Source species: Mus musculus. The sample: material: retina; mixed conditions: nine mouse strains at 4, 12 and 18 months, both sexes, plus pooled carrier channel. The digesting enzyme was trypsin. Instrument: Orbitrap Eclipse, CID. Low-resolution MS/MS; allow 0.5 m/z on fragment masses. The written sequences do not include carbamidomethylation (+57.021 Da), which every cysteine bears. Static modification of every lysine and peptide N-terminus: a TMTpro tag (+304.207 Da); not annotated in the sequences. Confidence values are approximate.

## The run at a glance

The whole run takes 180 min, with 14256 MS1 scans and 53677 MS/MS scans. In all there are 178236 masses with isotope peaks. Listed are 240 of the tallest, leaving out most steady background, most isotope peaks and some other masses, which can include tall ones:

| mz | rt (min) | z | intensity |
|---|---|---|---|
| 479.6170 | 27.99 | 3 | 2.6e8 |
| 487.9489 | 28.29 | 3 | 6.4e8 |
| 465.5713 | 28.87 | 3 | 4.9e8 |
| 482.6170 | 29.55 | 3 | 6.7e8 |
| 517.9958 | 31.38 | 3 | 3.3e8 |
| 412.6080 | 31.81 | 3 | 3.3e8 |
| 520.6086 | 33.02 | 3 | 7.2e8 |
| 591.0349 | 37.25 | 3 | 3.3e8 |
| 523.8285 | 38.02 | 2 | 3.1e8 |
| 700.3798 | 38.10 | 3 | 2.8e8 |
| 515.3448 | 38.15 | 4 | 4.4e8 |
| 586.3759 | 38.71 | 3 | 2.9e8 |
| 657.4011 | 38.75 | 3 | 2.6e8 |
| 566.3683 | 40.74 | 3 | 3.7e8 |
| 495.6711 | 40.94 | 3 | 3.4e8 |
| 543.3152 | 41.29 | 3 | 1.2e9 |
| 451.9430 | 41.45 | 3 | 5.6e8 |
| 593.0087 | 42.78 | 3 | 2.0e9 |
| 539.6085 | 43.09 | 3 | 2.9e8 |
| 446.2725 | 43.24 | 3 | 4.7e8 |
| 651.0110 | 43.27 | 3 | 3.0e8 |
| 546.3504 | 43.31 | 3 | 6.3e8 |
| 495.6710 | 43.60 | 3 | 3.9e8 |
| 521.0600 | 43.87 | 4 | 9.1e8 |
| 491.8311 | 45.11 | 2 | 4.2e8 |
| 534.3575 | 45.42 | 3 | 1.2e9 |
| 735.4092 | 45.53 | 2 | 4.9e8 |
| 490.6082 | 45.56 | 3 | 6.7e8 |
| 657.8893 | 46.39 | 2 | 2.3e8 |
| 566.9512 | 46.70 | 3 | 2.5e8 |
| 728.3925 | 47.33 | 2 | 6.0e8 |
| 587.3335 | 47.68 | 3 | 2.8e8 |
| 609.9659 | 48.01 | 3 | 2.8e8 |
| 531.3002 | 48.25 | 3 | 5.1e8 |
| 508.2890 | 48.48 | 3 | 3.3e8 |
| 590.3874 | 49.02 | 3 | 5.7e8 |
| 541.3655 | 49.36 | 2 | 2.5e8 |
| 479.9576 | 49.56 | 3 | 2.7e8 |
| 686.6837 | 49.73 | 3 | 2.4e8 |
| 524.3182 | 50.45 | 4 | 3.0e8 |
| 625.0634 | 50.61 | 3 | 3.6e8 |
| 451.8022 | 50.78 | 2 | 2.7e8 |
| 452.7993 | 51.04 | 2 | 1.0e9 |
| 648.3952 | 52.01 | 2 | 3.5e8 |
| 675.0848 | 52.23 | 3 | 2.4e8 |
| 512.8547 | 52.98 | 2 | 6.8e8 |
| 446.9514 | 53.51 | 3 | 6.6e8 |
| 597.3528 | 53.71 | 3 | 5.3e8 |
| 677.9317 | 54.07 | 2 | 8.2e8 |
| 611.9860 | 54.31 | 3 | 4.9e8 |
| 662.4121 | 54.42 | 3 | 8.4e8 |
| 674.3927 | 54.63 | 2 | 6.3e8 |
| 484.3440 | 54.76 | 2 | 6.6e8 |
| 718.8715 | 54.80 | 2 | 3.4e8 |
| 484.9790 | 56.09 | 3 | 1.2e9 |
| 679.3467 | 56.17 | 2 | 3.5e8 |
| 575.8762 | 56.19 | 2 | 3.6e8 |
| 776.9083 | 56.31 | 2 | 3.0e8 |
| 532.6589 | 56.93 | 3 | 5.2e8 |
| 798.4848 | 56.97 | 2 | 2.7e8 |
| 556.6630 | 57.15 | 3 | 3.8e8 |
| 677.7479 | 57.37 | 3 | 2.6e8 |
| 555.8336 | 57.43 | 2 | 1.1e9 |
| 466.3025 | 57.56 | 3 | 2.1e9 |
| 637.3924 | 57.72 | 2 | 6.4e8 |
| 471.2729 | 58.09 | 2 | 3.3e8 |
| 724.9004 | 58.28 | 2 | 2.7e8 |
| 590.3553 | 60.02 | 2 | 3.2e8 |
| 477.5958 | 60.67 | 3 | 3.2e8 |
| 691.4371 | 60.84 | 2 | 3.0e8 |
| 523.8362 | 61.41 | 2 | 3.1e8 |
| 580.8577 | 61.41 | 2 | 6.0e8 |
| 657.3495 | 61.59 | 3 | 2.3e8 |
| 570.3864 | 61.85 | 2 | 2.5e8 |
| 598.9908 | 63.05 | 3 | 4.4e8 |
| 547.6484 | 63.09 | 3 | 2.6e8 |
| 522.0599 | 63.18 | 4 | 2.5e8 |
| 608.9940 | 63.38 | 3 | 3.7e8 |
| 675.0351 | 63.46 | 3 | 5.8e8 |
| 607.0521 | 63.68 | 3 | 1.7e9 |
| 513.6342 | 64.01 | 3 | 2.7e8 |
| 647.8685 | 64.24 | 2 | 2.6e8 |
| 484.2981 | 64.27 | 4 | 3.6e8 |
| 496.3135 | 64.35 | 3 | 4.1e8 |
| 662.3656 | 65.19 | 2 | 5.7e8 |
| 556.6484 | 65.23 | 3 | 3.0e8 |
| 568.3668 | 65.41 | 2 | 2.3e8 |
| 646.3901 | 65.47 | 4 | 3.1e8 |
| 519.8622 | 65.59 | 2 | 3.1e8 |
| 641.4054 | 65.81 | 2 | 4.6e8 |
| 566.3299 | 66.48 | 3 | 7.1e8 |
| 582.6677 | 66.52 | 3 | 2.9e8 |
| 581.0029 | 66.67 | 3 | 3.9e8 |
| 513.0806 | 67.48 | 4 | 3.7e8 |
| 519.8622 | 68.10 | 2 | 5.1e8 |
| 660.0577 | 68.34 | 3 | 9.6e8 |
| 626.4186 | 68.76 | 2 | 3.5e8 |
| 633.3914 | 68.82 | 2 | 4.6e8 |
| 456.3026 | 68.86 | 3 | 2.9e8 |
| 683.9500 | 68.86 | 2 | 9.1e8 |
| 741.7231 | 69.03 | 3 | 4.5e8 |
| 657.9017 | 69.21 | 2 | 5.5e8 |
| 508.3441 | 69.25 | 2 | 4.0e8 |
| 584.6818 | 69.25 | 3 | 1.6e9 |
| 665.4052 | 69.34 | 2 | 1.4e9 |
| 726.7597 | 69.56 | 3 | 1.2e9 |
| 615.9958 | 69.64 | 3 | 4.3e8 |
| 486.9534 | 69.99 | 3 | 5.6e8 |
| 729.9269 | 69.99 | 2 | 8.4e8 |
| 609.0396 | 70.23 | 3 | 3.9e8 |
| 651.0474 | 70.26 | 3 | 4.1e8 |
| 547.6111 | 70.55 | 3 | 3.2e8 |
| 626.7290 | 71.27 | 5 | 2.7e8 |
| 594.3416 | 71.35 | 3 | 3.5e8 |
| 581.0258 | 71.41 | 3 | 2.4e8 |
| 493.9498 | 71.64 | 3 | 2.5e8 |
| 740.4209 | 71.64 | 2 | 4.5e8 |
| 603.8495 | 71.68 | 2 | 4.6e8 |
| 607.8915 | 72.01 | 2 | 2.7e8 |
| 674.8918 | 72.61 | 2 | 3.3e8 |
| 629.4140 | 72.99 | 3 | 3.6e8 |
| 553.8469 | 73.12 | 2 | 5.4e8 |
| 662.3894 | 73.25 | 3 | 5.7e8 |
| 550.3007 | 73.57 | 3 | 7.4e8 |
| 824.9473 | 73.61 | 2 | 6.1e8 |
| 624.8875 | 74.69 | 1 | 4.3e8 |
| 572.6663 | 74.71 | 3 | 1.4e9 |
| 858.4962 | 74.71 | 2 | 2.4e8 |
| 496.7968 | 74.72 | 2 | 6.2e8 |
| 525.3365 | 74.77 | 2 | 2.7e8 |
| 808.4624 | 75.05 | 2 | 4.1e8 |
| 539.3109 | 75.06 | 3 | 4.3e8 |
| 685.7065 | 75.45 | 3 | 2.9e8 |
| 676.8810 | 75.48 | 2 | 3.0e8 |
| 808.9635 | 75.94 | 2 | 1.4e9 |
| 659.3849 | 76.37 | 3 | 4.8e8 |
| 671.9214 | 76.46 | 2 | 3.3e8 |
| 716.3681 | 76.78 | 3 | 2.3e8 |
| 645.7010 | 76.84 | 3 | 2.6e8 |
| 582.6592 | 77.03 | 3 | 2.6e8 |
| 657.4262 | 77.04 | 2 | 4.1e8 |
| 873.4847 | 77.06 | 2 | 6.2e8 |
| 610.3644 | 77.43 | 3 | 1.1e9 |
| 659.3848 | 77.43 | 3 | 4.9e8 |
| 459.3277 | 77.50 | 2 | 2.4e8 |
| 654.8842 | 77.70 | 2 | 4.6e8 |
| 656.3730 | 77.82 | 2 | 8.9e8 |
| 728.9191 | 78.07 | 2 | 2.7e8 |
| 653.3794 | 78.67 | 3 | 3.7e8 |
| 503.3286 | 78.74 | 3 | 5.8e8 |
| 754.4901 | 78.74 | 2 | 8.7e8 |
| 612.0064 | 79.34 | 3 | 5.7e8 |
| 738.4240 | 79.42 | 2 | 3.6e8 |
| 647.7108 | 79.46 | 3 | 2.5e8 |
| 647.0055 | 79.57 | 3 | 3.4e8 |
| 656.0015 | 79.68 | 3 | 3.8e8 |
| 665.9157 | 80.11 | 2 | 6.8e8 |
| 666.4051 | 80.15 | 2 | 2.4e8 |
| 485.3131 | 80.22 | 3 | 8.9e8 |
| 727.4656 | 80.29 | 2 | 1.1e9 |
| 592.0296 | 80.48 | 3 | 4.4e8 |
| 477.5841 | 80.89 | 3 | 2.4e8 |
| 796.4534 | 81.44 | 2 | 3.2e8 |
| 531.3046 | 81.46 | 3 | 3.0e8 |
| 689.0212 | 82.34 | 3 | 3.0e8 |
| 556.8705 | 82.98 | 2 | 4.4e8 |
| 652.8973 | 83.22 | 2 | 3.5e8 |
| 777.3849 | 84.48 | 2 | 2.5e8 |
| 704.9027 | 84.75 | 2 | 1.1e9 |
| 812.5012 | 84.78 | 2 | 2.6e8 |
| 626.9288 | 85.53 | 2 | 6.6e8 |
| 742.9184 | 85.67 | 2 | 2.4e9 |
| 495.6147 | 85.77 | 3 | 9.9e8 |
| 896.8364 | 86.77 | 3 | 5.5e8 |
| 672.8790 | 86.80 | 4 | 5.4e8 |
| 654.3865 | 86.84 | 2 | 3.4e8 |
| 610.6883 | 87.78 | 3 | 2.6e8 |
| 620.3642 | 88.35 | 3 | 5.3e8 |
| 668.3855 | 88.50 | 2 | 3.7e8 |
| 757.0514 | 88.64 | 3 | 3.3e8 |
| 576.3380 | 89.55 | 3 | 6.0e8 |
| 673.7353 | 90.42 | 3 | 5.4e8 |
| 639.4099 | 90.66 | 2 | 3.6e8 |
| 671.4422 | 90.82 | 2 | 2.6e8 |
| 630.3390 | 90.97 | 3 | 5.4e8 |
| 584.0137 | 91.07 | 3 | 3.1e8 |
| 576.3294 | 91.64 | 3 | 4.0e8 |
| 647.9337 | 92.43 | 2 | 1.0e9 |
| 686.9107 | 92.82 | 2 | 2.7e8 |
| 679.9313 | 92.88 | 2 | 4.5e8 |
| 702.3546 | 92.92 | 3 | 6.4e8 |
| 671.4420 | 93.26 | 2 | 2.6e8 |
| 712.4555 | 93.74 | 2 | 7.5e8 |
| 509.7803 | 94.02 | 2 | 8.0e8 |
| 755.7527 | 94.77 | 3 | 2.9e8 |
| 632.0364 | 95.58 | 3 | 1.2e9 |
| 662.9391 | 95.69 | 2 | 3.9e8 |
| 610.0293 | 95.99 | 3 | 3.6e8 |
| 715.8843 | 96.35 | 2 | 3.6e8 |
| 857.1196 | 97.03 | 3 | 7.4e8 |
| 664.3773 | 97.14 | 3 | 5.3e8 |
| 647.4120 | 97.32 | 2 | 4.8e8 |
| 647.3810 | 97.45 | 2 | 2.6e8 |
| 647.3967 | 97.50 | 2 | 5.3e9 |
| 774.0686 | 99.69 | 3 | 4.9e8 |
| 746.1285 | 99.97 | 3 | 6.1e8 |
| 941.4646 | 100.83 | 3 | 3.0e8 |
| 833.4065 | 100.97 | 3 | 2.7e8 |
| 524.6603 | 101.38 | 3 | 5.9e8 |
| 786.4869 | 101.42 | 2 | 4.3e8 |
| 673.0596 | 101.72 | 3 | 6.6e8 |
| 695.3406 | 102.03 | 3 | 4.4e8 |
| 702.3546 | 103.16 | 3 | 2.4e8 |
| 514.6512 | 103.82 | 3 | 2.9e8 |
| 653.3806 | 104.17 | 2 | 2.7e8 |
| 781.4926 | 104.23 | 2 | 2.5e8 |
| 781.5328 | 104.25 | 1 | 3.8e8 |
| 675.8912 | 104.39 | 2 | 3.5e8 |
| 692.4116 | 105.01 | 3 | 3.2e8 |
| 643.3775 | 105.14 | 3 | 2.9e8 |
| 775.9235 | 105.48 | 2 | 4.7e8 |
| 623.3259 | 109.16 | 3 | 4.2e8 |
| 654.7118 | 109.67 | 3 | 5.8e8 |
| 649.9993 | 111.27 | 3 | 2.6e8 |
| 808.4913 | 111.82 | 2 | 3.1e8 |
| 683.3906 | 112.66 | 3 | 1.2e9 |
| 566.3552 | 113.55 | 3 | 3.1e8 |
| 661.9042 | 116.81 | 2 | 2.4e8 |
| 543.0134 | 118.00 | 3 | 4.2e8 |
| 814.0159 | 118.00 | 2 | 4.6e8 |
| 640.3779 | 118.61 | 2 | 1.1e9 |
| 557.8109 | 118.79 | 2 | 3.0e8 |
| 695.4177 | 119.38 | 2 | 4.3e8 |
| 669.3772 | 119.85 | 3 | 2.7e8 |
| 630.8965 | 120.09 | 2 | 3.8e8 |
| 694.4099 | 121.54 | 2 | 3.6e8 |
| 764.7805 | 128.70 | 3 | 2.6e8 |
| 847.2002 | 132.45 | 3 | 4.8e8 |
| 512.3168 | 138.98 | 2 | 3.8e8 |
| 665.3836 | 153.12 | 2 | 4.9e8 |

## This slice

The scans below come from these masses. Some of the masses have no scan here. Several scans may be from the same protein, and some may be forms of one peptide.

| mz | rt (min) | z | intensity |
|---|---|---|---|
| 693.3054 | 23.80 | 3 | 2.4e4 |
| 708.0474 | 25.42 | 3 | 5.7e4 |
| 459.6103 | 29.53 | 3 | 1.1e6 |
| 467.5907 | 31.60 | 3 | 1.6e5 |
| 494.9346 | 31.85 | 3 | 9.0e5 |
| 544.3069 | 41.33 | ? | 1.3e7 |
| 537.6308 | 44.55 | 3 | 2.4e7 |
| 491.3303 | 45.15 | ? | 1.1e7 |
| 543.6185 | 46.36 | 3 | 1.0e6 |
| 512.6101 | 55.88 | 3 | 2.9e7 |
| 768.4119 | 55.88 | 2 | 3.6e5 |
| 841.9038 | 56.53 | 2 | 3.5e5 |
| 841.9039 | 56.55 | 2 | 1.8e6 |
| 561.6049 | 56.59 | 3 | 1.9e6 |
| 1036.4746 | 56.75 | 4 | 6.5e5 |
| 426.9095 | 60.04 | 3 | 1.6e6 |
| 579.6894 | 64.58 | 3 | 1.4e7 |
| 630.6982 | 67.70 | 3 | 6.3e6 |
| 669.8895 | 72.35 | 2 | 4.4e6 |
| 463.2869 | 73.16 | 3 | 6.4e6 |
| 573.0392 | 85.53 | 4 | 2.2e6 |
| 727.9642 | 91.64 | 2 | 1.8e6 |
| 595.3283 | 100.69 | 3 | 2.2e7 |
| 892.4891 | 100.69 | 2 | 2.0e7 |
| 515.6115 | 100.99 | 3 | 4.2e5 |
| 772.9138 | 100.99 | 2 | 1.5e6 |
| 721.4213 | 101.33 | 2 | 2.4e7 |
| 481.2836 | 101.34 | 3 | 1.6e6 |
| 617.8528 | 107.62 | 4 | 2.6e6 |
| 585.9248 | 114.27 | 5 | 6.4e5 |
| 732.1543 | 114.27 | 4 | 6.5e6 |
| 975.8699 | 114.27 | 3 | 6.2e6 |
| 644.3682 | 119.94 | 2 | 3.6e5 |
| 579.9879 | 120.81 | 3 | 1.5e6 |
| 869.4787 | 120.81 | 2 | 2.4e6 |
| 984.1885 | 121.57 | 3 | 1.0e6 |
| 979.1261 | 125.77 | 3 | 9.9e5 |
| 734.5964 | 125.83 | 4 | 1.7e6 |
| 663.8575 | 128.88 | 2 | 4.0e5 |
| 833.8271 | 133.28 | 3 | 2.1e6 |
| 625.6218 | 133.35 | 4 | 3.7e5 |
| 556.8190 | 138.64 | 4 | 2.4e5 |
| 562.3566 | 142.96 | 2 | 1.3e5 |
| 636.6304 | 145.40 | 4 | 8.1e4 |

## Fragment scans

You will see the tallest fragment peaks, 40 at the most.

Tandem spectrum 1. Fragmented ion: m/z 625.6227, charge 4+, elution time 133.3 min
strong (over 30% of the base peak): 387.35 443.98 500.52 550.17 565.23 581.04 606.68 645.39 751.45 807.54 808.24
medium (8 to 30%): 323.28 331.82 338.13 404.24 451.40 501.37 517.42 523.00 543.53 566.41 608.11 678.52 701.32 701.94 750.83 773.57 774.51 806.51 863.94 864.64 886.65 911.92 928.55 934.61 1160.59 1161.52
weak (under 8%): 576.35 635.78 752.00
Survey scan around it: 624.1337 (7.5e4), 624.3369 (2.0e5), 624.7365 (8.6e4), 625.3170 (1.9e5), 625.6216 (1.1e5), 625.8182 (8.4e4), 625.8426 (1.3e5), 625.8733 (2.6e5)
Ranking:
  VLQQLLVLQPEQQLNIYR | 0.99
Protein: Phosphatidate cytidylyltransferase 1 (Cds1, P98191)
Fragment assignments: 338.13 (y(2) +YR) | 451.40 (y(3) +I) | 565.23 (y(4) +N) | 678.52 (y(5) +L) | 806.51 (y(6) +Q) | 934.61 (y(7) +Q) | 1160.59 (y(9) +PE) | 581.04 (y(9)++) | 701.32 (y(11)++ +LQ) | 750.83 (y(12)++ +V) | 807.54 (y(13)++ +L) | 863.94 (y(14)++ +L) | 404.24 (b(1) +V) | 517.42 (b(2) +L) | 323.28 (b(3)++ +Q) | 773.57 (b(4) +Q) | 387.35 (b(4)++) | 886.65 (b(5) +L) | 443.98 (b(5)++) | 550.17 (b(7)++ +LV) | 606.68 (b(8)++ +L) | 911.92 (b(13)++) | 635.78 (y(10)-H2O++) | 566.41 (y(4) isotope) | 774.51 (b(4) isotope)

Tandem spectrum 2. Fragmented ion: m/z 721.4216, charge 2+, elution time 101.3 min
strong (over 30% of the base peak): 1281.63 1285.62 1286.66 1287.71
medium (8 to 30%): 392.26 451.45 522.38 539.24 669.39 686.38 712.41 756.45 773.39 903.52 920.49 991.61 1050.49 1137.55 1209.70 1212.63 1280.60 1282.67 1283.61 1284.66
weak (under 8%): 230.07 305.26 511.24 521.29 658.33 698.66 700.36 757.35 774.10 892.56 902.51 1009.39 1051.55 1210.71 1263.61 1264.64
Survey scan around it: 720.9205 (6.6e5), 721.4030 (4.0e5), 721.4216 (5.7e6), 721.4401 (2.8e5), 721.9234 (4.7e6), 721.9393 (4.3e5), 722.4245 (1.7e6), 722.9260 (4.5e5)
Ranking:
  SFFSFAK | 0.99
Protein: Synaptic vesicle membrane protein VAT-1 homolog-like (Vat1l, Q80TB8)
Fragment assignments: 451.45 (y(1) +K) | 522.38 (y(2) +A) | 669.39 (y(3) +F) | 756.45 (y(4) +S) | 903.52 (y(5) +F) | 1050.49 (y(6) +F) | 392.26 (b(1) +S) | 539.24 (b(2) +F) | 686.38 (b(3) +F) | 773.39 (b(4) +S) | 920.49 (b(5) +F) | 991.61 (b(6) +A) | 521.29 (b(2)-H2O) | 902.51 (b(5)-H2O) | 511.24 (a(2)) | 658.33 (a(3)) | 892.56 (a(5)) | 712.41 (precursor-H2O++) | 757.35 (y(4) isotope) | 1051.55 (y(6) isotope)

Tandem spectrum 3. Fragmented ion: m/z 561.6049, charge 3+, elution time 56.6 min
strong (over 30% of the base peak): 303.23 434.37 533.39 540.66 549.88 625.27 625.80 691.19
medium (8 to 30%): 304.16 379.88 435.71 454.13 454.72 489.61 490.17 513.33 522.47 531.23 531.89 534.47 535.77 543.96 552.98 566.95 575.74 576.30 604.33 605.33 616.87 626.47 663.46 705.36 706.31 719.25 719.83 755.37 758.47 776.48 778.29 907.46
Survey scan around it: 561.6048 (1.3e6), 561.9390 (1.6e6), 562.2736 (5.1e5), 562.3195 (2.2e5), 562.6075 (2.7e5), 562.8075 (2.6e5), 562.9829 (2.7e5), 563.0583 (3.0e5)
Ranking:
  GDGEDEATAVMGAR | 0.99
Protein: Reticulon-1 (Rtn1, Q8K0T0)
Fragment assignments: 303.23 (y(3) +GAR) | 434.37 (y(4) +M) | 533.39 (y(5) +V) | 604.33 (y(6) +A) | 705.36 (y(7) +T) | 776.48 (y(8) +A) | 663.46 (b(4)) | 778.29 (b(5) +D) | 907.46 (b(6) +E) | 490.17 (b(7)++ +A) | 540.66 (b(8)++ +T) | 625.27 (b(10)++ +AV) | 691.19 (b(11)++ +M) | 719.25 (b(12)++ +G) | 575.74 (b(9)++ or y(11)++) | 605.33 (y(6) isotope)

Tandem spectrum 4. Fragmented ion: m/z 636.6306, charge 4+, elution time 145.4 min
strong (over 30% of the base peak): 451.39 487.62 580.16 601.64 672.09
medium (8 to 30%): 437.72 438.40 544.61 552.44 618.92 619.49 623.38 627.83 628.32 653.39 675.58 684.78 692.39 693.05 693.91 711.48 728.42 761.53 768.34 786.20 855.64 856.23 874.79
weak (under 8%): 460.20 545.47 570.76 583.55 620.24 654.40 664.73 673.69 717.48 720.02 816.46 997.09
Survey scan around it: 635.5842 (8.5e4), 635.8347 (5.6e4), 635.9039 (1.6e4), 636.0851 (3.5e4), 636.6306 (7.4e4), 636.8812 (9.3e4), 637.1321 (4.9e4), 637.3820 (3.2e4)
Ranking:
  TLELLVNAIAINSAYTTK | 0.99
Protein: Plasma membrane calcium-transporting ATPase 2 (Atp2b2, Q9R0K7)
Fragment assignments: 451.39 (y(1) +K) | 552.44 (y(2) +T) | 653.39 (y(3) +T) | 816.46 (y(4) +Y) | 601.64 (y(8)++) | 786.20 (y(12)++) | 761.53 (b(4)) | 580.16 (b(8)++) | 672.09 (b(10)++ +IA) | 728.42 (b(11)++ +I) | 855.64 (b(14)-H2O++) | 487.62 (b(6)++ or y(6)++) | 654.40 (y(3) isotope)

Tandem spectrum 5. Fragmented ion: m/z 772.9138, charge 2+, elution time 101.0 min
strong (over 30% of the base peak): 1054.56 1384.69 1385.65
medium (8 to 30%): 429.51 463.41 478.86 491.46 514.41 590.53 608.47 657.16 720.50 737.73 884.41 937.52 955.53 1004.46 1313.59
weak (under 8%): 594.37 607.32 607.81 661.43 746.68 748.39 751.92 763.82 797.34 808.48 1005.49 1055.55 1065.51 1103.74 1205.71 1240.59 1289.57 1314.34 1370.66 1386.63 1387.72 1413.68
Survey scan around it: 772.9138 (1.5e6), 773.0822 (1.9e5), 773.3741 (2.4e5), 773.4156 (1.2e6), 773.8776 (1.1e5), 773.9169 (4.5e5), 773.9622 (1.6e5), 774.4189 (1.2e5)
Ranking:
  WVAFEQSAFR | 0.99
Protein: Beta-crystallin B1 (Crybb1, Q9WVJ5)
Fragment assignments: 608.47 (y(5)) | 884.41 (y(7) +FE) | 955.53 (y(8) +A) | 1054.56 (y(9) +V) | 491.46 (b(1) +W) | 590.53 (b(2) +V) | 661.43 (b(3) +A) | 808.48 (b(4) +F) | 937.52 (b(5) +E) | 1065.51 (b(6) +Q) | 1370.66 (b(9) +SAF) | 720.50 (y(6)-NH3) | 1205.71 (b(8)-H2O) | 463.41 (a(1)) | 1055.55 (y(9) isotope)

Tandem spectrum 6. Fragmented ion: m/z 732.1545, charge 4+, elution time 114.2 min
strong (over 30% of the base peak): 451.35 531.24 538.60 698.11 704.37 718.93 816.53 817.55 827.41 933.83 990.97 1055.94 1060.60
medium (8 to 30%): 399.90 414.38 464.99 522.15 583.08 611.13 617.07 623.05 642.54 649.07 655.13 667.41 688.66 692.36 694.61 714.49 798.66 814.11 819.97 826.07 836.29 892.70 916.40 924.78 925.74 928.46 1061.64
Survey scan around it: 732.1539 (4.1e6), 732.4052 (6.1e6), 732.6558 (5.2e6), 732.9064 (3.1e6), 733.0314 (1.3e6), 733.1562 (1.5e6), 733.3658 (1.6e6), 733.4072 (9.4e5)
Ranking:
  IIPSTPFPQEGQALTLTCESK | 0.90
Protein: Cell adhesion molecule 2 (Cadm2, Q8BLQ9)
Fragment assignments: 451.35 (y(1) +K) | 667.41 (y(3) +ES) | 827.41 (y(4) +C) | 414.38 (y(4)++) | 928.46 (y(5) +T) | 464.99 (y(5)++) | 933.83 (y(14)++) | 1055.94 (y(16)++ +PF) | 531.24 (b(2) +II) | 816.53 (b(5) +PST) | 1060.60 (b(7) +PF) | 836.29 (b(13)++) | 892.70 (b(14)++ +L) | 817.55 (b(5) isotope) | 1061.64 (b(7) isotope)

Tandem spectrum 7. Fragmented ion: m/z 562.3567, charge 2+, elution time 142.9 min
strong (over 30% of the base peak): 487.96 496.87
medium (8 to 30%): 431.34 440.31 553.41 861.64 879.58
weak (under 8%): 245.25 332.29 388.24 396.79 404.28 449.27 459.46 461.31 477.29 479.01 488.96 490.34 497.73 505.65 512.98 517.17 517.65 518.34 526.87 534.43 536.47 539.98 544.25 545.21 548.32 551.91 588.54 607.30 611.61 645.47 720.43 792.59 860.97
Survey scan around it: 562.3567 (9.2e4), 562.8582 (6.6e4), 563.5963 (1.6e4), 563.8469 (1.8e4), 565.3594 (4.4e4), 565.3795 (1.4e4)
Ranking:
  VIAGFSLL | 0.99
Protein: Synaptic vesicle membrane protein VAT-1 homolog-like (Vat1l, Q80TB8)
Fragment assignments: 332.29 (y(3) +SLL) | 536.47 (y(5) +GF) | 607.30 (y(6) +A) | 720.43 (y(7) +I) | 404.28 (b(1) +V) | 588.54 (b(3) +IA) | 792.59 (b(5) +GF) | 879.58 (b(6) +S) | 518.34 (y(5)-H2O) | 861.64 (b(6)-H2O) | 553.41 (precursor-H2O++)

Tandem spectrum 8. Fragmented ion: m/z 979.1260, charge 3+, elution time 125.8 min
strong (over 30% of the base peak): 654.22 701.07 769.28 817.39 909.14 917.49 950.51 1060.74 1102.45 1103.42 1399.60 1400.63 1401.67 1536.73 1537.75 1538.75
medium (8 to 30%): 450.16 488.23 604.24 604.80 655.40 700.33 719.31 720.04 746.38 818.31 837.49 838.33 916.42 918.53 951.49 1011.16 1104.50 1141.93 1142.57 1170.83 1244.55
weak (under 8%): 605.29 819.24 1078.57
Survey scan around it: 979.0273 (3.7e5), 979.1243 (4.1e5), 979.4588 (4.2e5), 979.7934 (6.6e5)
Ranking:
  GNTMEIQEDDVPSLWVYGFCDR | 0.90
Protein: Beta-crystallin B1 (Crybb1, Q9WVJ5)
Fragment assignments: 450.16 (y(3) +CDR) | 654.22 (y(5) +GF) | 817.39 (y(6) +Y) | 916.42 (y(7) +V) | 1102.45 (y(8) +W) | 1399.60 (y(11) +PSL) | 700.33 (y(11)++) | 837.49 (b(5)) | 950.51 (b(6) +I) | 1078.57 (b(7) +Q) | 719.31 (b(10)++ +EDD) | 1536.73 (b(11) +V) | 769.28 (b(11)++) | 917.49 (b(14)++ +PSL) | 1141.93 (b(17)++ +WVY) | 655.40 (y(5) isotope) | 818.31 (y(6) isotope) | 951.49 (b(6) isotope)

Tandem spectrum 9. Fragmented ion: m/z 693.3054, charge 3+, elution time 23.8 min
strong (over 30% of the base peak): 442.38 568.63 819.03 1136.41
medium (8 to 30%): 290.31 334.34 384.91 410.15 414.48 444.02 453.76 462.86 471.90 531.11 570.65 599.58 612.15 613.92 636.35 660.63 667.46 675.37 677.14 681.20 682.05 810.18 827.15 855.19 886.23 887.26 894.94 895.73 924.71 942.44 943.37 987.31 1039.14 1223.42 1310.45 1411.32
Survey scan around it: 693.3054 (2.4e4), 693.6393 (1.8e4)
Ranking:
  HPQTSSPGECCQDDR | 0.99
Protein: Erbin (Erbin, Q80TH2)
Fragment assignments: 1136.41 (y(9)) | 568.63 (y(9)++) | 1223.42 (y(10) +S) | 612.15 (y(10)++) | 1310.45 (y(11) +S) | 819.03 (y(14)++ +PQT) | 442.38 (b(1) +H) | 667.46 (b(3) +PQ) | 334.34 (b(3)++) | 384.91 (b(4)++ +T) | 942.44 (b(6) +SS) | 471.90 (b(6)++) | 894.94 (b(13)++)

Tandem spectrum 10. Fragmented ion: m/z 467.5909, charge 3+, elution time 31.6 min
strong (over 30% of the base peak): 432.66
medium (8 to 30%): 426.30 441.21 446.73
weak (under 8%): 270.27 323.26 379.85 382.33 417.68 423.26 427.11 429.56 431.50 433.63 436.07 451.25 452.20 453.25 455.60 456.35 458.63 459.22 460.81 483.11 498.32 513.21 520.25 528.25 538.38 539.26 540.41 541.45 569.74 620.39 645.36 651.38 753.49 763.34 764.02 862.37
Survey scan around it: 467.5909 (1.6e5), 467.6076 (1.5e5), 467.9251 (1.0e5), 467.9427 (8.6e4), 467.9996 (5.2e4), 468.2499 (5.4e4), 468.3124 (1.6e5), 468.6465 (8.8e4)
Ranking:
  SQQDVLGGHR | 0.98
Protein: Laminin subunit alpha-1 (Lama1, P19137)
Fragment assignments: 426.30 (y(4)) | 539.26 (y(5) +L) | 441.21 (y(8)++ +QDV) | 520.25 (b(2) +SQ) | 763.34 (b(4) +QD) | 432.66 (y(8)-H2O++ or y(8)-NH3++) | 427.11 (y(4) isotope) | 540.41 (y(5) isotope)

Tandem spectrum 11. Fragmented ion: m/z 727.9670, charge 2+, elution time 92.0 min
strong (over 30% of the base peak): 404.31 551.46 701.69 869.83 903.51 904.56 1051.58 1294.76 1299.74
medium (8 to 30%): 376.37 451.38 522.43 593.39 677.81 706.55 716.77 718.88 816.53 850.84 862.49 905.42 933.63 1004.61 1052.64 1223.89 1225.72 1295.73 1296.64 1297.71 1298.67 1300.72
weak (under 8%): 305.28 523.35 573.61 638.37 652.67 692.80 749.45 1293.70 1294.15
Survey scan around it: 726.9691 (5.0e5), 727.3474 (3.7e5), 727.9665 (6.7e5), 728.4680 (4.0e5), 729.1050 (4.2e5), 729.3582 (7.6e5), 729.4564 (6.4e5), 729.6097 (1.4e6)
Ranking:
  VFPTLAAK | 0.99
Protein: Programmed cell death 6-interacting protein (Pdcd6ip, Q9WU78)
Fragment assignments: 451.38 (y(1) +K) | 522.43 (y(2) +A) | 593.39 (y(3) +A) | 706.55 (y(4) +L) | 904.56 (y(6) +PT) | 1051.58 (y(7) +F) | 404.31 (b(1) +V) | 551.46 (b(2) +F) | 749.45 (b(4) +PT) | 862.49 (b(5) +L) | 933.63 (b(6) +A) | 1004.61 (b(7) +A) | 376.37 (a(1)) | 718.88 (precursor-H2O++) | 905.42 (y(6) isotope) | 1052.64 (y(7) isotope)

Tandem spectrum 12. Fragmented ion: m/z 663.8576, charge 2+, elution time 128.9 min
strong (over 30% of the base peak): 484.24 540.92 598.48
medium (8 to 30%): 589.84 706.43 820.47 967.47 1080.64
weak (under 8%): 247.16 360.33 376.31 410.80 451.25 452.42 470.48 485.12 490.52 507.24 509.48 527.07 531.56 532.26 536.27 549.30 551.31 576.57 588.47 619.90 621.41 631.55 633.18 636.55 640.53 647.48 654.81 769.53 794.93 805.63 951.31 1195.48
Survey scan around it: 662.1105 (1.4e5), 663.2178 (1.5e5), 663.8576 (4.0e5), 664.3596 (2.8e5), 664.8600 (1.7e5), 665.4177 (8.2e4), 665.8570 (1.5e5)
Ranking:
  ACGLNFIDL | 0.99
Protein: Synaptic vesicle membrane protein VAT-1 homolog-like (Vat1l, Q80TB8)
Fragment assignments: 247.16 (y(2) +DL) | 360.33 (y(3) +I) | 507.24 (y(4) +F) | 621.41 (y(5) +N) | 376.31 (b(1) +A) | 536.27 (b(2) +C) | 706.43 (b(4) +GL) | 820.47 (b(5) +N) | 967.47 (b(6) +F) | 1080.64 (b(7) +I)

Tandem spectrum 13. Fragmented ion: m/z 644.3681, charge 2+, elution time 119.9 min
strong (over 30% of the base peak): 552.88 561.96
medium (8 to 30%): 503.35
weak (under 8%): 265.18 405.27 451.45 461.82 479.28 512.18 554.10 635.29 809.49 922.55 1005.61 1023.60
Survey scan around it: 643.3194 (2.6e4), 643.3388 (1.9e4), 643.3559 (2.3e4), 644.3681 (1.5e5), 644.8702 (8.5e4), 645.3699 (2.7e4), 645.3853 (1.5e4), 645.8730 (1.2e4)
Ranking:
  GYGAGVITVF | 0.90
Protein: ADP-ribosylhydrolase ARH3 (Adprs, Q8CG72)
Fragment assignments: 265.18 (y(2) +VF) | 479.28 (y(4) +IT) | 809.49 (b(6)) | 922.55 (b(7) +I) | 1023.60 (b(8) +T) | 1005.61 (b(8)-H2O)

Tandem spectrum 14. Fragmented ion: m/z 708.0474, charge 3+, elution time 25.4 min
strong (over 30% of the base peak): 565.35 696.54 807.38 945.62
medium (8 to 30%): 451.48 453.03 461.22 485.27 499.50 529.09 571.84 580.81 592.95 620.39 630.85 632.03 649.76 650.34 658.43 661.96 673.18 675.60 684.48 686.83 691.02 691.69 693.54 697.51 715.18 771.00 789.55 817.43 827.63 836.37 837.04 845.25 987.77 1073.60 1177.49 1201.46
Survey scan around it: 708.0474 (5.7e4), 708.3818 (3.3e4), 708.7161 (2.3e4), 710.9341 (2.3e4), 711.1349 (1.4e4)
Ranking:
  QQQQQQQNGGQNK | 0.99
Protein: Homeobox protein OTX2 (Otx2, P80206)
Fragment assignments: 451.48 (y(1) +K) | 565.35 (y(2) +N) | 693.54 (y(3) +Q) | 807.38 (y(5) +GG) | 461.22 (y(6)++ +N) | 1177.49 (y(8) +QQ) | 817.43 (b(4)) | 945.62 (b(5) +Q) | 1073.60 (b(6) +Q) | 1201.46 (b(7) +Q) | 658.43 (b(8)++ +N) | 686.83 (b(9)++ +G) | 836.37 (b(12)++ +GQN) | 827.63 (b(12)-H2O++) | 789.55 (y(5)-H2O or a(4))

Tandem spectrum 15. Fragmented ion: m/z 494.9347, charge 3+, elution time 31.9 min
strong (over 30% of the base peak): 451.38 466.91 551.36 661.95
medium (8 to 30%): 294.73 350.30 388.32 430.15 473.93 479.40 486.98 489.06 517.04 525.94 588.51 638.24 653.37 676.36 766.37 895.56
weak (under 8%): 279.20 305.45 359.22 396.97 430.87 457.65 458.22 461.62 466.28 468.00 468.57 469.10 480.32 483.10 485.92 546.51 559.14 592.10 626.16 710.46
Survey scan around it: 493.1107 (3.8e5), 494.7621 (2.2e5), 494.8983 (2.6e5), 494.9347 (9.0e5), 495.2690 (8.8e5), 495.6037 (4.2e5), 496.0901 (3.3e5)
Ranking:
  MDSQEHK | 0.95
Protein: Beta-crystallin B1 (Crybb1, Q9WVJ5)
Fragment assignments: 451.38 (y(1) +K) | 588.51 (y(2) +H) | 294.73 (y(2)++) | 466.91 (y(5)++ +SQE) | 551.36 (b(2) +MD) | 638.24 (b(3) +S) | 766.37 (b(4) +Q) | 895.56 (b(5) +E) | 517.04 (b(6)++ +H) | 350.30 (y(6)+++ or y(3)-H2O++) | 489.06 (precursor-H2O+++)

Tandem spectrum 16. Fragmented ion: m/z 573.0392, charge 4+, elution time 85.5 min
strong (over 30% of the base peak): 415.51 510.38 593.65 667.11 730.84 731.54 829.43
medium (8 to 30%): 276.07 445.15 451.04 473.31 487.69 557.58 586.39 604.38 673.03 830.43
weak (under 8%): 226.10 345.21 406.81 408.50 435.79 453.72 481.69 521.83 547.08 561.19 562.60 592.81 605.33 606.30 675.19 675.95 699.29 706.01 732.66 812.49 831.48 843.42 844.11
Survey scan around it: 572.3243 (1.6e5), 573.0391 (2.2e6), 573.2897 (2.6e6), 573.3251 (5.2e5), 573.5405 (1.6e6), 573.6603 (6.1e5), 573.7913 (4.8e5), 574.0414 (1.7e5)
Ranking:
  HWNEWGAFQPQMQAVR | 0.99
Protein: Beta-crystallin B1 (Crybb1, Q9WVJ5)
Fragment assignments: 345.21 (y(3) +AVR) | 473.31 (y(4) +Q) | 604.38 (y(5) +M) | 829.43 (y(7) +PQ) | 415.51 (y(7)++) | 593.65 (b(7)++) | 667.11 (b(8)++ +F) | 730.84 (b(9)++ +Q) | 586.39 (y(5)-H2O) | 812.49 (y(7)-NH3) | 830.43 (y(7) isotope)

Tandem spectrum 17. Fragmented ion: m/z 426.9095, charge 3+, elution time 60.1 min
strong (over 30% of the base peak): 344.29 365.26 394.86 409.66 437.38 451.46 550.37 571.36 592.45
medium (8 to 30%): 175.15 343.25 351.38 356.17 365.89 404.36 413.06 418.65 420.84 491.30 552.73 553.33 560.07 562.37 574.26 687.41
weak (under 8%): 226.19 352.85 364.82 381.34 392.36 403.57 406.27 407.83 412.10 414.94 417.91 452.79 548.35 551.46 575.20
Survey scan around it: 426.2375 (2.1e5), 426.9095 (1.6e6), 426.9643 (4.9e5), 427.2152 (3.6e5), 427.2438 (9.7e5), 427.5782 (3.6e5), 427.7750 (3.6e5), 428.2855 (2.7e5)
Ranking:
  SVTHLFDR | 0.99
Protein: Synaptic vesicle membrane protein VAT-1 homolog-like (Vat1l, Q80TB8)
Fragment assignments: 175.15 (y(1) +R) | 437.38 (y(3) +FD) | 550.37 (y(4) +L) | 687.41 (y(5) +H) | 344.29 (y(5)++) | 394.86 (y(6)++ +T) | 392.36 (b(1) +S) | 491.30 (b(2) +V) | 592.45 (b(3) +T) | 365.26 (b(4)++ +H) | 552.73 (b(7)++ +LFD) | 356.17 (b(4)-H2O++) | 413.06 (b(5)-H2O++) | 551.46 (y(4) isotope)

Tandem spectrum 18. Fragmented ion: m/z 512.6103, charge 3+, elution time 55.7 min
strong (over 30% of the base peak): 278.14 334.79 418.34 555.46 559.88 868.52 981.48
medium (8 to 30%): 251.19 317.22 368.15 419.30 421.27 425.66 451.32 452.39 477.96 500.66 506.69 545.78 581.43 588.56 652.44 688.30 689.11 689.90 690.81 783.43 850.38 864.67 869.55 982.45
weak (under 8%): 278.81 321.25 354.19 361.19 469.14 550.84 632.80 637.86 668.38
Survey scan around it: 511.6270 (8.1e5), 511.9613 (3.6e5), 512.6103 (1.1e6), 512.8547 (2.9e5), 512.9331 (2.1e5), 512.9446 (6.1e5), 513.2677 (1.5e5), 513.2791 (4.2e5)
Ranking:
  FEATDLHGVSR | 0.99
Protein: Lengsin (Lgsn, Q8CIX8)
Fragment assignments: 361.19 (y(3) +VSR) | 418.34 (y(4) +G) | 555.46 (y(5) +H) | 278.14 (y(5)++) | 668.38 (y(6) +L) | 334.79 (y(6)++) | 783.43 (y(7) +D) | 581.43 (b(2) +FE) | 652.44 (b(3) +A) | 868.52 (b(5) +TD) | 981.48 (b(6) +L) | 559.88 (b(7)++ +H) | 588.56 (b(8)++ +G) | 637.86 (b(9)++ +V) | 550.84 (b(7)-H2O++) | 506.69 (precursor-H2O+++) | 419.30 (y(4) isotope) | 869.55 (b(5) isotope) | 982.45 (b(6) isotope)

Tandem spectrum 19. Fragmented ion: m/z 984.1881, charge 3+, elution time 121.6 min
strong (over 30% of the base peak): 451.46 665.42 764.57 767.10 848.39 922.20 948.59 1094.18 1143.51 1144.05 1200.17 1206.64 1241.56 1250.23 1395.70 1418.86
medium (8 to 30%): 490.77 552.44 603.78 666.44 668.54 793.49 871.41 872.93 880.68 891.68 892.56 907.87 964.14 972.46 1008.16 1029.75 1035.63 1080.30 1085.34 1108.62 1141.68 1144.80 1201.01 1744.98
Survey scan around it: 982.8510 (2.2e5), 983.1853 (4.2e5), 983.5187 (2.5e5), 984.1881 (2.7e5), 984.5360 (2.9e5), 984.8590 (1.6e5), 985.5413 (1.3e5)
Ranking:
  VLEFHFEPNDYFTNEVLTK | 0.99
Protein: Nucleosome assembly protein 1-like 1 (Nap1l1, P28656)
Fragment assignments: 451.46 (y(1) +K) | 552.44 (y(2) +T) | 665.42 (y(3) +L) | 764.57 (y(4) +V) | 1108.62 (y(7) +TNE) | 1418.86 (y(9) +YF) | 1744.98 (y(12) +PND) | 872.93 (y(12)++) | 793.49 (b(4)) | 1206.64 (b(7) +HFE) | 603.78 (b(7)++) | 767.10 (b(10)++ +PND) | 848.39 (b(11)++ +Y) | 922.20 (b(12)++ +F) | 972.46 (b(13)++ +T) | 1029.75 (b(14)++ +N) | 1094.18 (b(15)++ +E) | 1143.51 (b(16)++ +V) | 1200.17 (b(17)++ +L) | 1085.34 (b(15)-H2O++) | 1241.56 (b(18)-H2O++) | 666.44 (y(3) isotope)

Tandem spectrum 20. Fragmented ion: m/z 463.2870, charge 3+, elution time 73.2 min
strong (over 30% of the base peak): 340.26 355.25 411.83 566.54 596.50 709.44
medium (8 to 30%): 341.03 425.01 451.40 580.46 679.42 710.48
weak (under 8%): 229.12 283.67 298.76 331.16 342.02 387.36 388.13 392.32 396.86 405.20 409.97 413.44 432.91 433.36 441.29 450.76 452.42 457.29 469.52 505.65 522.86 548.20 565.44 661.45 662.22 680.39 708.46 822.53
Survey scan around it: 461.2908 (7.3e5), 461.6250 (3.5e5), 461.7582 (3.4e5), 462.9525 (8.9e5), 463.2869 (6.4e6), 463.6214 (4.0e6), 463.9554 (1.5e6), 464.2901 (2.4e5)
Ranking:
  LFISGDK | 0.50
Protein: Eukaryotic peptide chain release factor subunit 1 (Etf1, Q8BWY3), if the peptide is right
Fragment assignments: 451.40 (y(1) +K) | 566.54 (y(2) +D) | 565.44 (b(2) +LF) | 822.53 (b(5) +ISG) | 411.83 (b(5)++) | 469.52 (b(6)++ +D) | 433.36 (y(1)-H2O) | 452.42 (y(1) isotope)

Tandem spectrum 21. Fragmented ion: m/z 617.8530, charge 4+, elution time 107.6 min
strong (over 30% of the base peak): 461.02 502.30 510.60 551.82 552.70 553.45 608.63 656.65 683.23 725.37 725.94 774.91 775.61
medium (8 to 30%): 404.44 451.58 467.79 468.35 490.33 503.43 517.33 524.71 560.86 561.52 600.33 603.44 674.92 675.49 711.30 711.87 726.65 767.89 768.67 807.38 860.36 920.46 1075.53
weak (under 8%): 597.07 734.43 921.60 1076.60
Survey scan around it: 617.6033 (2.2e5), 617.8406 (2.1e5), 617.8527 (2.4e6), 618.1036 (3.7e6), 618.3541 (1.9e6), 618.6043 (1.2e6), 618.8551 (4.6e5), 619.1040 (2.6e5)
Ranking:
  ANMEGIVTIMGLKPETR | 0.99
Protein: Neural cell adhesion molecule 1 (Ncam1, P13595)
Fragment assignments: 502.30 (y(4)) | 467.79 (y(5)++ +K) | 674.92 (y(9)++) | 725.37 (y(10)++ +T) | 774.91 (y(11)++ +V) | 517.33 (y(11)+++) | 860.36 (y(13)++ +GI) | 490.33 (b(2) +AN) | 807.38 (b(5) +MEG) | 404.44 (b(5)++) | 920.46 (b(6) +I) | 560.86 (b(8)++ +VT) | 683.23 (b(10)++ +IM) | 711.87 (b(11)++ +G) | 767.89 (b(12)++ +L) | 603.44 (b(3)-H2O) | 551.82 (b(8)-H2O++) | 608.63 (b(9)-H2O++) | 503.43 (y(4) isotope) | 921.60 (b(6) isotope)

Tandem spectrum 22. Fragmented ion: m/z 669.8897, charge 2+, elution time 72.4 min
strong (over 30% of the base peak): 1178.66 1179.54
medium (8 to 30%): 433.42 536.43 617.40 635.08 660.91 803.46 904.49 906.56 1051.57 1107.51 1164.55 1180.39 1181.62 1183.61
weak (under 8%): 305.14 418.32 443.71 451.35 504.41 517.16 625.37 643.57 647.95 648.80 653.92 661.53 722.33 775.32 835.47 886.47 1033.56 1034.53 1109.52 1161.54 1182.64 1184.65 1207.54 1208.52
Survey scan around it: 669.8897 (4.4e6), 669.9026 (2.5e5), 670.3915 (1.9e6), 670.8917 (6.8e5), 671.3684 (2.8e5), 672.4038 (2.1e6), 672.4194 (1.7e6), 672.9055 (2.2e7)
Ranking:
  QALGETFIR | 0.99
Protein: Lengsin (Lgsn, Q8CIX8)
Fragment assignments: 536.43 (y(4)) | 722.33 (y(6) +GE) | 835.47 (y(7) +L) | 906.56 (y(8) +A) | 433.42 (b(1) +Q) | 504.41 (b(2) +A) | 617.40 (b(3) +L) | 803.46 (b(5) +GE) | 904.49 (b(6) +T) | 1051.57 (b(7) +F) | 1164.55 (b(8) +I) | 886.47 (b(6)-H2O) | 1033.56 (b(7)-H2O) | 1034.53 (b(7)-NH3) | 660.91 (precursor-H2O++)

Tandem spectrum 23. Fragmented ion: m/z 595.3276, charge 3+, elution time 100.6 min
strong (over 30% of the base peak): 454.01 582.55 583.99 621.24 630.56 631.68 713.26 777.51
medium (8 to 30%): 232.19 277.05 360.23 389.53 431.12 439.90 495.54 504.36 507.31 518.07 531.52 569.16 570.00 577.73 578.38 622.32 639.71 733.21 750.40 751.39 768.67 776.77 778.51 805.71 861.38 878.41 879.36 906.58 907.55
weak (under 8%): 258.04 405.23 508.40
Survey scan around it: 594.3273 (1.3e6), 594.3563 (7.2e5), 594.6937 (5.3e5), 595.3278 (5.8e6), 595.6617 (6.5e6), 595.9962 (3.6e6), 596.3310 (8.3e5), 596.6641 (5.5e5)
Ranking:
  LIVFEQENFQGR | 0.99
Protein: Beta-crystallin B1 (Crybb1, Q9WVJ5)
Fragment assignments: 232.19 (y(2) +GR) | 360.23 (y(3) +Q) | 507.31 (y(4) +F) | 621.24 (y(5) +N) | 750.40 (y(6) +E) | 878.41 (y(7) +Q) | 439.90 (y(7)++) | 504.36 (y(8)++ +E) | 577.73 (y(9)++ +F) | 531.52 (b(2) +LI) | 777.51 (b(4) +VF) | 906.58 (b(5) +E) | 454.01 (b(5)++) | 518.07 (b(6)++ +Q) | 582.55 (b(7)++ +E) | 639.71 (b(8)++ +N) | 713.26 (b(9)++ +F) | 805.71 (b(11)++ +QG) | 861.38 (y(7)-NH3) | 630.56 (b(3) or b(8)-H2O++) | 508.40 (y(4) isotope) | 751.39 (y(6) isotope) | 778.51 (b(4) isotope) | 879.36 (y(7) isotope) | 907.55 (b(5) isotope)

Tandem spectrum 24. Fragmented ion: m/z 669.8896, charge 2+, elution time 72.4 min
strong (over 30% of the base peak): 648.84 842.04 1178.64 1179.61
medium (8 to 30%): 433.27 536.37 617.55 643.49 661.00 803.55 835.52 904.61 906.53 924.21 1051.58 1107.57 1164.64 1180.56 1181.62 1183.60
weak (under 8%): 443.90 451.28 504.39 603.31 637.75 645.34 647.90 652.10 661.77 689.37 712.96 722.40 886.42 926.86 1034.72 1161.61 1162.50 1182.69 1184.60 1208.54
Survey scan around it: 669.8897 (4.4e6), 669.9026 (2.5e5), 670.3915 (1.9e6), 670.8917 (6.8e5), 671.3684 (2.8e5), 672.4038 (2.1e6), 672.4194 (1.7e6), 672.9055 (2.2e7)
Same precursor as scan 22 and at about the same time. The peaks in common include that scan's b(5), b(6), b(7), b(8), y(4), y(6), y(7) and y(8).
Ranking:
  QALGETFIR | 0.99
Protein: Lengsin (Lgsn, Q8CIX8)
Fragment assignments: 536.37 (y(4)) | 722.40 (y(6) +GE) | 835.52 (y(7) +L) | 906.53 (y(8) +A) | 433.27 (b(1) +Q) | 504.39 (b(2) +A) | 617.55 (b(3) +L) | 803.55 (b(5) +GE) | 904.61 (b(6) +T) | 1051.58 (b(7) +F) | 1164.64 (b(8) +I) | 886.42 (b(6)-H2O) | 1034.72 (b(7)-NH3) | 661.00 (precursor-H2O++)

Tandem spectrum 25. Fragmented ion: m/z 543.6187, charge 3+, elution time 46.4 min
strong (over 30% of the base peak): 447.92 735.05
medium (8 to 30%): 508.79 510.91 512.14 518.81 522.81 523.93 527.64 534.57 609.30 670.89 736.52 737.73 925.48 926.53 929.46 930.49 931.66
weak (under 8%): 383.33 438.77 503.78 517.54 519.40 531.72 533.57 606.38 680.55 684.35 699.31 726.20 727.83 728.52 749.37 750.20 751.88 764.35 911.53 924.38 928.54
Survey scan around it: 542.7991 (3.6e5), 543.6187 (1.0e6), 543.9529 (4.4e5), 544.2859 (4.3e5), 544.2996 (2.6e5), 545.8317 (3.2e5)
Ranking:
  LGMEERPYSSR | 0.99
Protein: ADP-ribosylhydrolase ARH3 (Adprs, Q8CG72)
Fragment assignments: 609.30 (y(5)) | 383.33 (y(6)++ +R) | 447.92 (y(7)++ +E) | 735.05 (b(4)) | 510.91 (b(6)++ +ER) | 684.35 (b(9)++ +PYS) | 727.83 (b(10)++ +S)

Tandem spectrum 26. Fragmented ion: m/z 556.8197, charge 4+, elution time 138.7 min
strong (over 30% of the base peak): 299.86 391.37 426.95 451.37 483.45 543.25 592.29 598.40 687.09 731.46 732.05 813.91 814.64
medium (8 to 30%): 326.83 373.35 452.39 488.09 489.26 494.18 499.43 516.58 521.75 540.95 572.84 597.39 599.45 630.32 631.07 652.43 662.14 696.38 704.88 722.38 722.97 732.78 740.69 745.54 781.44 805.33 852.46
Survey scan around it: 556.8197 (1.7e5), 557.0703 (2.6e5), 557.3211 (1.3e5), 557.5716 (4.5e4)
Ranking:
  ALYEALDLQSAFFK | 0.99
Protein: Farnesyl pyrophosphate synthase (Fdps, Q920E5)
Fragment assignments: 451.37 (y(1) +K) | 598.40 (y(2) +F) | 299.86 (y(2)++) | 745.54 (y(3) +F) | 373.35 (y(3)++) | 572.84 (y(7)++) | 630.32 (y(8)++ +D) | 687.09 (y(9)++ +L) | 722.38 (y(10)++ +A) | 652.43 (b(3) +ALY) | 781.44 (b(4) +E) | 852.46 (b(5) +A) | 540.95 (b(7)++ +LD) | 597.39 (b(8)++ +L) | 704.88 (b(10)++ +QS) | 740.69 (b(11)++ +A) | 813.91 (b(12)++ +F) | 731.46 (b(11)-H2O++) | 452.39 (y(1) isotope) | 599.45 (y(2) isotope)

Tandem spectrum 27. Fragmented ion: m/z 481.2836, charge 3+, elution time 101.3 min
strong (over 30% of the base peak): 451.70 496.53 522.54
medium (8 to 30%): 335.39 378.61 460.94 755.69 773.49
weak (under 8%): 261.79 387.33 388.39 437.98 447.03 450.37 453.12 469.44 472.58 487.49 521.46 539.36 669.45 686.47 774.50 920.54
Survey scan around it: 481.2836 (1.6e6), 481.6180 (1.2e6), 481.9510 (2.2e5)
The same neutral mass as scan 2, at another charge and at about the same time. The peaks in common include scan 2's b(2), b(3), b(4), b(5), y(2) and y(3).
Ranking:
  SFFSFAK | 0.99
Protein: Synaptic vesicle membrane protein VAT-1 homolog-like (Vat1l, Q80TB8)
Fragment assignments: 522.54 (y(2) +AK) | 261.79 (y(2)++) | 669.45 (y(3) +F) | 335.39 (y(3)++) | 539.36 (b(2) +SF) | 686.47 (b(3) +F) | 773.49 (b(4) +S) | 387.33 (b(4)++) | 920.54 (b(5) +F) | 460.94 (b(5)++) | 496.53 (b(6)++ +A) | 487.49 (b(6)-H2O++) | 378.61 (y(4)++ or b(4)-H2O++) | 774.50 (b(4) isotope)

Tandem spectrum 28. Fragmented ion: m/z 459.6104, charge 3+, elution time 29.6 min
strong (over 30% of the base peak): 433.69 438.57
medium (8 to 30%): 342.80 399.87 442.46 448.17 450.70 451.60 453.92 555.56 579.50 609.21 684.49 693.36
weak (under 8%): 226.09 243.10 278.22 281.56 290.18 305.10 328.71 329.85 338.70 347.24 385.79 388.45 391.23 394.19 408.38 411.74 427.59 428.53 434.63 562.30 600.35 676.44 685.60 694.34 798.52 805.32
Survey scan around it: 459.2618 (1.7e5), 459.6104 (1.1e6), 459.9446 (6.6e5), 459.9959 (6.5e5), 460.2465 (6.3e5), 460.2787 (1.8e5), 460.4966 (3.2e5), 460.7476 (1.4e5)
Ranking:
  HIENGAK | 0.98
Protein: Erbin (Erbin, Q80TH2)
Fragment assignments: 451.60 (y(1) +K) | 579.50 (y(3) +GA) | 693.36 (y(4) +N) | 442.46 (b(1) +H) | 555.56 (b(2) +I) | 684.49 (b(3) +E) | 342.80 (b(3)++) | 798.52 (b(4) +N) | 399.87 (b(4)++) | 428.53 (b(5)++ +G) | 453.92 (precursor-H2O+++) | 685.60 (b(3) isotope) | 694.34 (y(4) isotope)

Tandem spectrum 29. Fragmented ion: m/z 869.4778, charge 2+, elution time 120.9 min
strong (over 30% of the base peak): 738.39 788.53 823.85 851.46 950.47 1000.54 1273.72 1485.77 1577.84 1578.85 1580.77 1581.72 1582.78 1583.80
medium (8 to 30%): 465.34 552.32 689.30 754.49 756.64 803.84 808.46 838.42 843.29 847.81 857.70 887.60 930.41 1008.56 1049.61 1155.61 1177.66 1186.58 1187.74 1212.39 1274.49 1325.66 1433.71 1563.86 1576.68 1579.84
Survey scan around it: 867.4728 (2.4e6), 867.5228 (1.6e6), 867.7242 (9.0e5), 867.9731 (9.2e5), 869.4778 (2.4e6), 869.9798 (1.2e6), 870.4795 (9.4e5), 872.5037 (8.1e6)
Ranking:
  CSWLVVQCLLR | 0.99
Protein: Farnesyl pyrophosphate synthase (Fdps, Q920E5)
Fragment assignments: 689.30 (y(5)) | 788.53 (y(6) +V) | 887.60 (y(7) +V) | 1000.54 (y(8) +L) | 1186.58 (y(9) +W) | 1273.72 (y(10) +S) | 465.34 (b(1) +C) | 552.32 (b(2) +S) | 738.39 (b(3) +W) | 851.46 (b(4) +L) | 950.47 (b(5) +V) | 1049.61 (b(6) +V) | 1177.66 (b(7) +Q) | 1563.86 (b(10) +CLL) | 1433.71 (b(9)-NH3) | 1187.74 (y(9) isotope)

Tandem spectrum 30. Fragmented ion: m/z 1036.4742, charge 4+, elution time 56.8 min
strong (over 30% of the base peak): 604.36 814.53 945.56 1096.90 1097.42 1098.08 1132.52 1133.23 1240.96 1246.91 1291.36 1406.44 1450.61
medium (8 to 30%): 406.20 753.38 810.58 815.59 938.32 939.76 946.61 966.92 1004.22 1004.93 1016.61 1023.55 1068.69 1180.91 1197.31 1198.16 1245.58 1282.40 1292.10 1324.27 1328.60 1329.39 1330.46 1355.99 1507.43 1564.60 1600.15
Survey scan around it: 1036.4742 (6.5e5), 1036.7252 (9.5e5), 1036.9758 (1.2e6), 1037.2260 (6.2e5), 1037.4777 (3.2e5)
Ranking:
  TPTPLMANDSTETSEAGEEEEDHEGDSENKER | 0.99
Protein: Synaptic vesicle membrane protein VAT-1 homolog-like (Vat1l, Q80TB8)
Fragment assignments: 810.58 (y(11)++) | 1068.69 (y(15)++) | 1096.90 (y(16)++ +G) | 1132.52 (y(17)++ +A) | 1197.31 (y(18)++ +E) | 1240.96 (y(19)++ +S) | 1291.36 (y(20)++ +T) | 1355.99 (y(21)++ +E) | 1406.44 (y(22)++ +T) | 1507.43 (y(24)++ +DS) | 1564.60 (y(25)++ +N) | 1600.15 (y(26)++ +A) | 1180.91 (y(29)+++ +PLM) | 1246.91 (y(31)+++ +PT) | 406.20 (b(1) +T) | 604.36 (b(3) +PT) | 814.53 (b(5) +PL) | 945.56 (b(6) +M) | 1016.61 (b(7) +A) | 1245.58 (b(9) +ND) | 1004.93 (b(17)++) | 966.92 (y(23)+++ or b(16)-H2O++) | 815.59 (b(5) isotope) | 946.61 (b(6) isotope)

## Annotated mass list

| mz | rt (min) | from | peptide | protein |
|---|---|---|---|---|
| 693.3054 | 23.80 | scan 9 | HPQTSSPGECCQDDR | Erbin |
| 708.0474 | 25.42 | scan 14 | QQQQQQQNGGQNK | Otx2 |
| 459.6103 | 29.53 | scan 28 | HIENGAK | Erbin |
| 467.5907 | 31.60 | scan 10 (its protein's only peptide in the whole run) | SQQDVLGGHR | Lama1 (rests on one peptide) |
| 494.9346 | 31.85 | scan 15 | MDSQEHK | Crybb1 |
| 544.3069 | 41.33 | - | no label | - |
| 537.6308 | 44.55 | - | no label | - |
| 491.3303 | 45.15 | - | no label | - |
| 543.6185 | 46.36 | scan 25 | LGMEERPYSSR | Adprs |
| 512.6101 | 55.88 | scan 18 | FEATDLHGVSR | Lgsn |
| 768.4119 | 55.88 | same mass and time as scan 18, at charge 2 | FEATDLHGVSR | Lgsn |
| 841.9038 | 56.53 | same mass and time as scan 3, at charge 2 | GDGEDEATAVMGAR | Rtn1 |
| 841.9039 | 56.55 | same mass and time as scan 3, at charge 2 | GDGEDEATAVMGAR | Rtn1 |
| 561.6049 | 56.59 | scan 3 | GDGEDEATAVMGAR | Rtn1 |
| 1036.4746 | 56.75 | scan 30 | TPTPLMANDSTETSEAGEEEEDHEGDSENKER | Vat1l |
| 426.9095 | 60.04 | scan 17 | SVTHLFDR | Vat1l |
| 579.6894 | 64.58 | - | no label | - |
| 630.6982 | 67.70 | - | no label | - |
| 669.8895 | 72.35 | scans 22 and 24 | QALGETFIR | Lgsn |
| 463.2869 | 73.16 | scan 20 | LFISGDK (only a guess) | Etf1, if the peptide is right |
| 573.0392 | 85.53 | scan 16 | HWNEWGAFQPQMQAVR | Crybb1 |
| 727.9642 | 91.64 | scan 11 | VFPTLAAK | Pdcd6ip |
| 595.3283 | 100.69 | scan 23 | LIVFEQENFQGR | Crybb1 |
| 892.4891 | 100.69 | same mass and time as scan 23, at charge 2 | LIVFEQENFQGR | Crybb1 |
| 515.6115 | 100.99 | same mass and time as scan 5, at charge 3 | WVAFEQSAFR | Crybb1 |
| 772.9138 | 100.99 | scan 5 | WVAFEQSAFR | Crybb1 |
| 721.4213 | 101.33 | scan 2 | SFFSFAK | Vat1l |
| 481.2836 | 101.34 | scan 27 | SFFSFAK | Vat1l |
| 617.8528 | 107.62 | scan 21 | ANMEGIVTIMGLKPETR | Ncam1 |
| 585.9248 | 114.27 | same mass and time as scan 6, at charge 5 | IIPSTPFPQEGQALTLTCESK | Cadm2 |
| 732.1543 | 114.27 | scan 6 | IIPSTPFPQEGQALTLTCESK | Cadm2 |
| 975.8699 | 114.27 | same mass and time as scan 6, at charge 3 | IIPSTPFPQEGQALTLTCESK | Cadm2 |
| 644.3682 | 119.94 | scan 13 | GYGAGVITVF | Adprs |
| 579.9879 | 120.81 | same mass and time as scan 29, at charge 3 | CSWLVVQCLLR | Fdps |
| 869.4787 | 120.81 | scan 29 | CSWLVVQCLLR | Fdps |
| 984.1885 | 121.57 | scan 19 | VLEFHFEPNDYFTNEVLTK | Nap1l1 |
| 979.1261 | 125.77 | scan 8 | GNTMEIQEDDVPSLWVYGFCDR | Crybb1 |
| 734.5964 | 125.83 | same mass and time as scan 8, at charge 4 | GNTMEIQEDDVPSLWVYGFCDR | Crybb1 |
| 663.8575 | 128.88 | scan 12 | ACGLNFIDL | Vat1l |
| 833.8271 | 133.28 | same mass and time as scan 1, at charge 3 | VLQQLLVLQPEQQLNIYR | Cds1 |
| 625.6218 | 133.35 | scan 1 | VLQQLLVLQPEQQLNIYR | Cds1 |
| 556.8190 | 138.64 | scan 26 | ALYEALDLQSAFFK | Fdps |
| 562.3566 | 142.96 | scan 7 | VIAGFSLL | Vat1l |
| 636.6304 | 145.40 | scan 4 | TLELLVNAIAINSAYTTK | Atp2b2 |

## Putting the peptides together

- Scans 2, 7, 12, 17, 27 and 30: 5 peptides of Synaptic vesicle membrane protein VAT-1 homolog-like (Vat1l, Q80TB8). These scans cover residues 75-83, 222-229, 285-291, 310-317 and 381-412 of its 417 residues.
- Scans 5, 8, 15, 16 and 23: 5 peptides of Beta-crystallin B1 (Crybb1, Q9WVJ5). These scans cover residues 59-70, 99-108, 142-148, 159-180 and 213-228 of its 250 residues.
- Scans 9 and 28: 2 peptides of Erbin (Erbin, Q80TH2). These scans cover residues 803-809 and 1204-1218 of its 1402 residues.
- Scans 13 and 25: 2 peptides of ADP-ribosylhydrolase ARH3 (Adprs, Q8CG72). These scans cover residues 121-130 and 241-251 of its 370 residues.
- Scans 18, 22 and 24: 2 peptides of Lengsin (Lgsn, Q8CIX8). These scans cover residues 144-154 and 528-536 of its 563 residues.
- Scans 26 and 29: 2 peptides of Farnesyl pyrophosphate synthase (Fdps, Q920E5). These scans cover residues 267-277 and 303-316 of its 353 residues.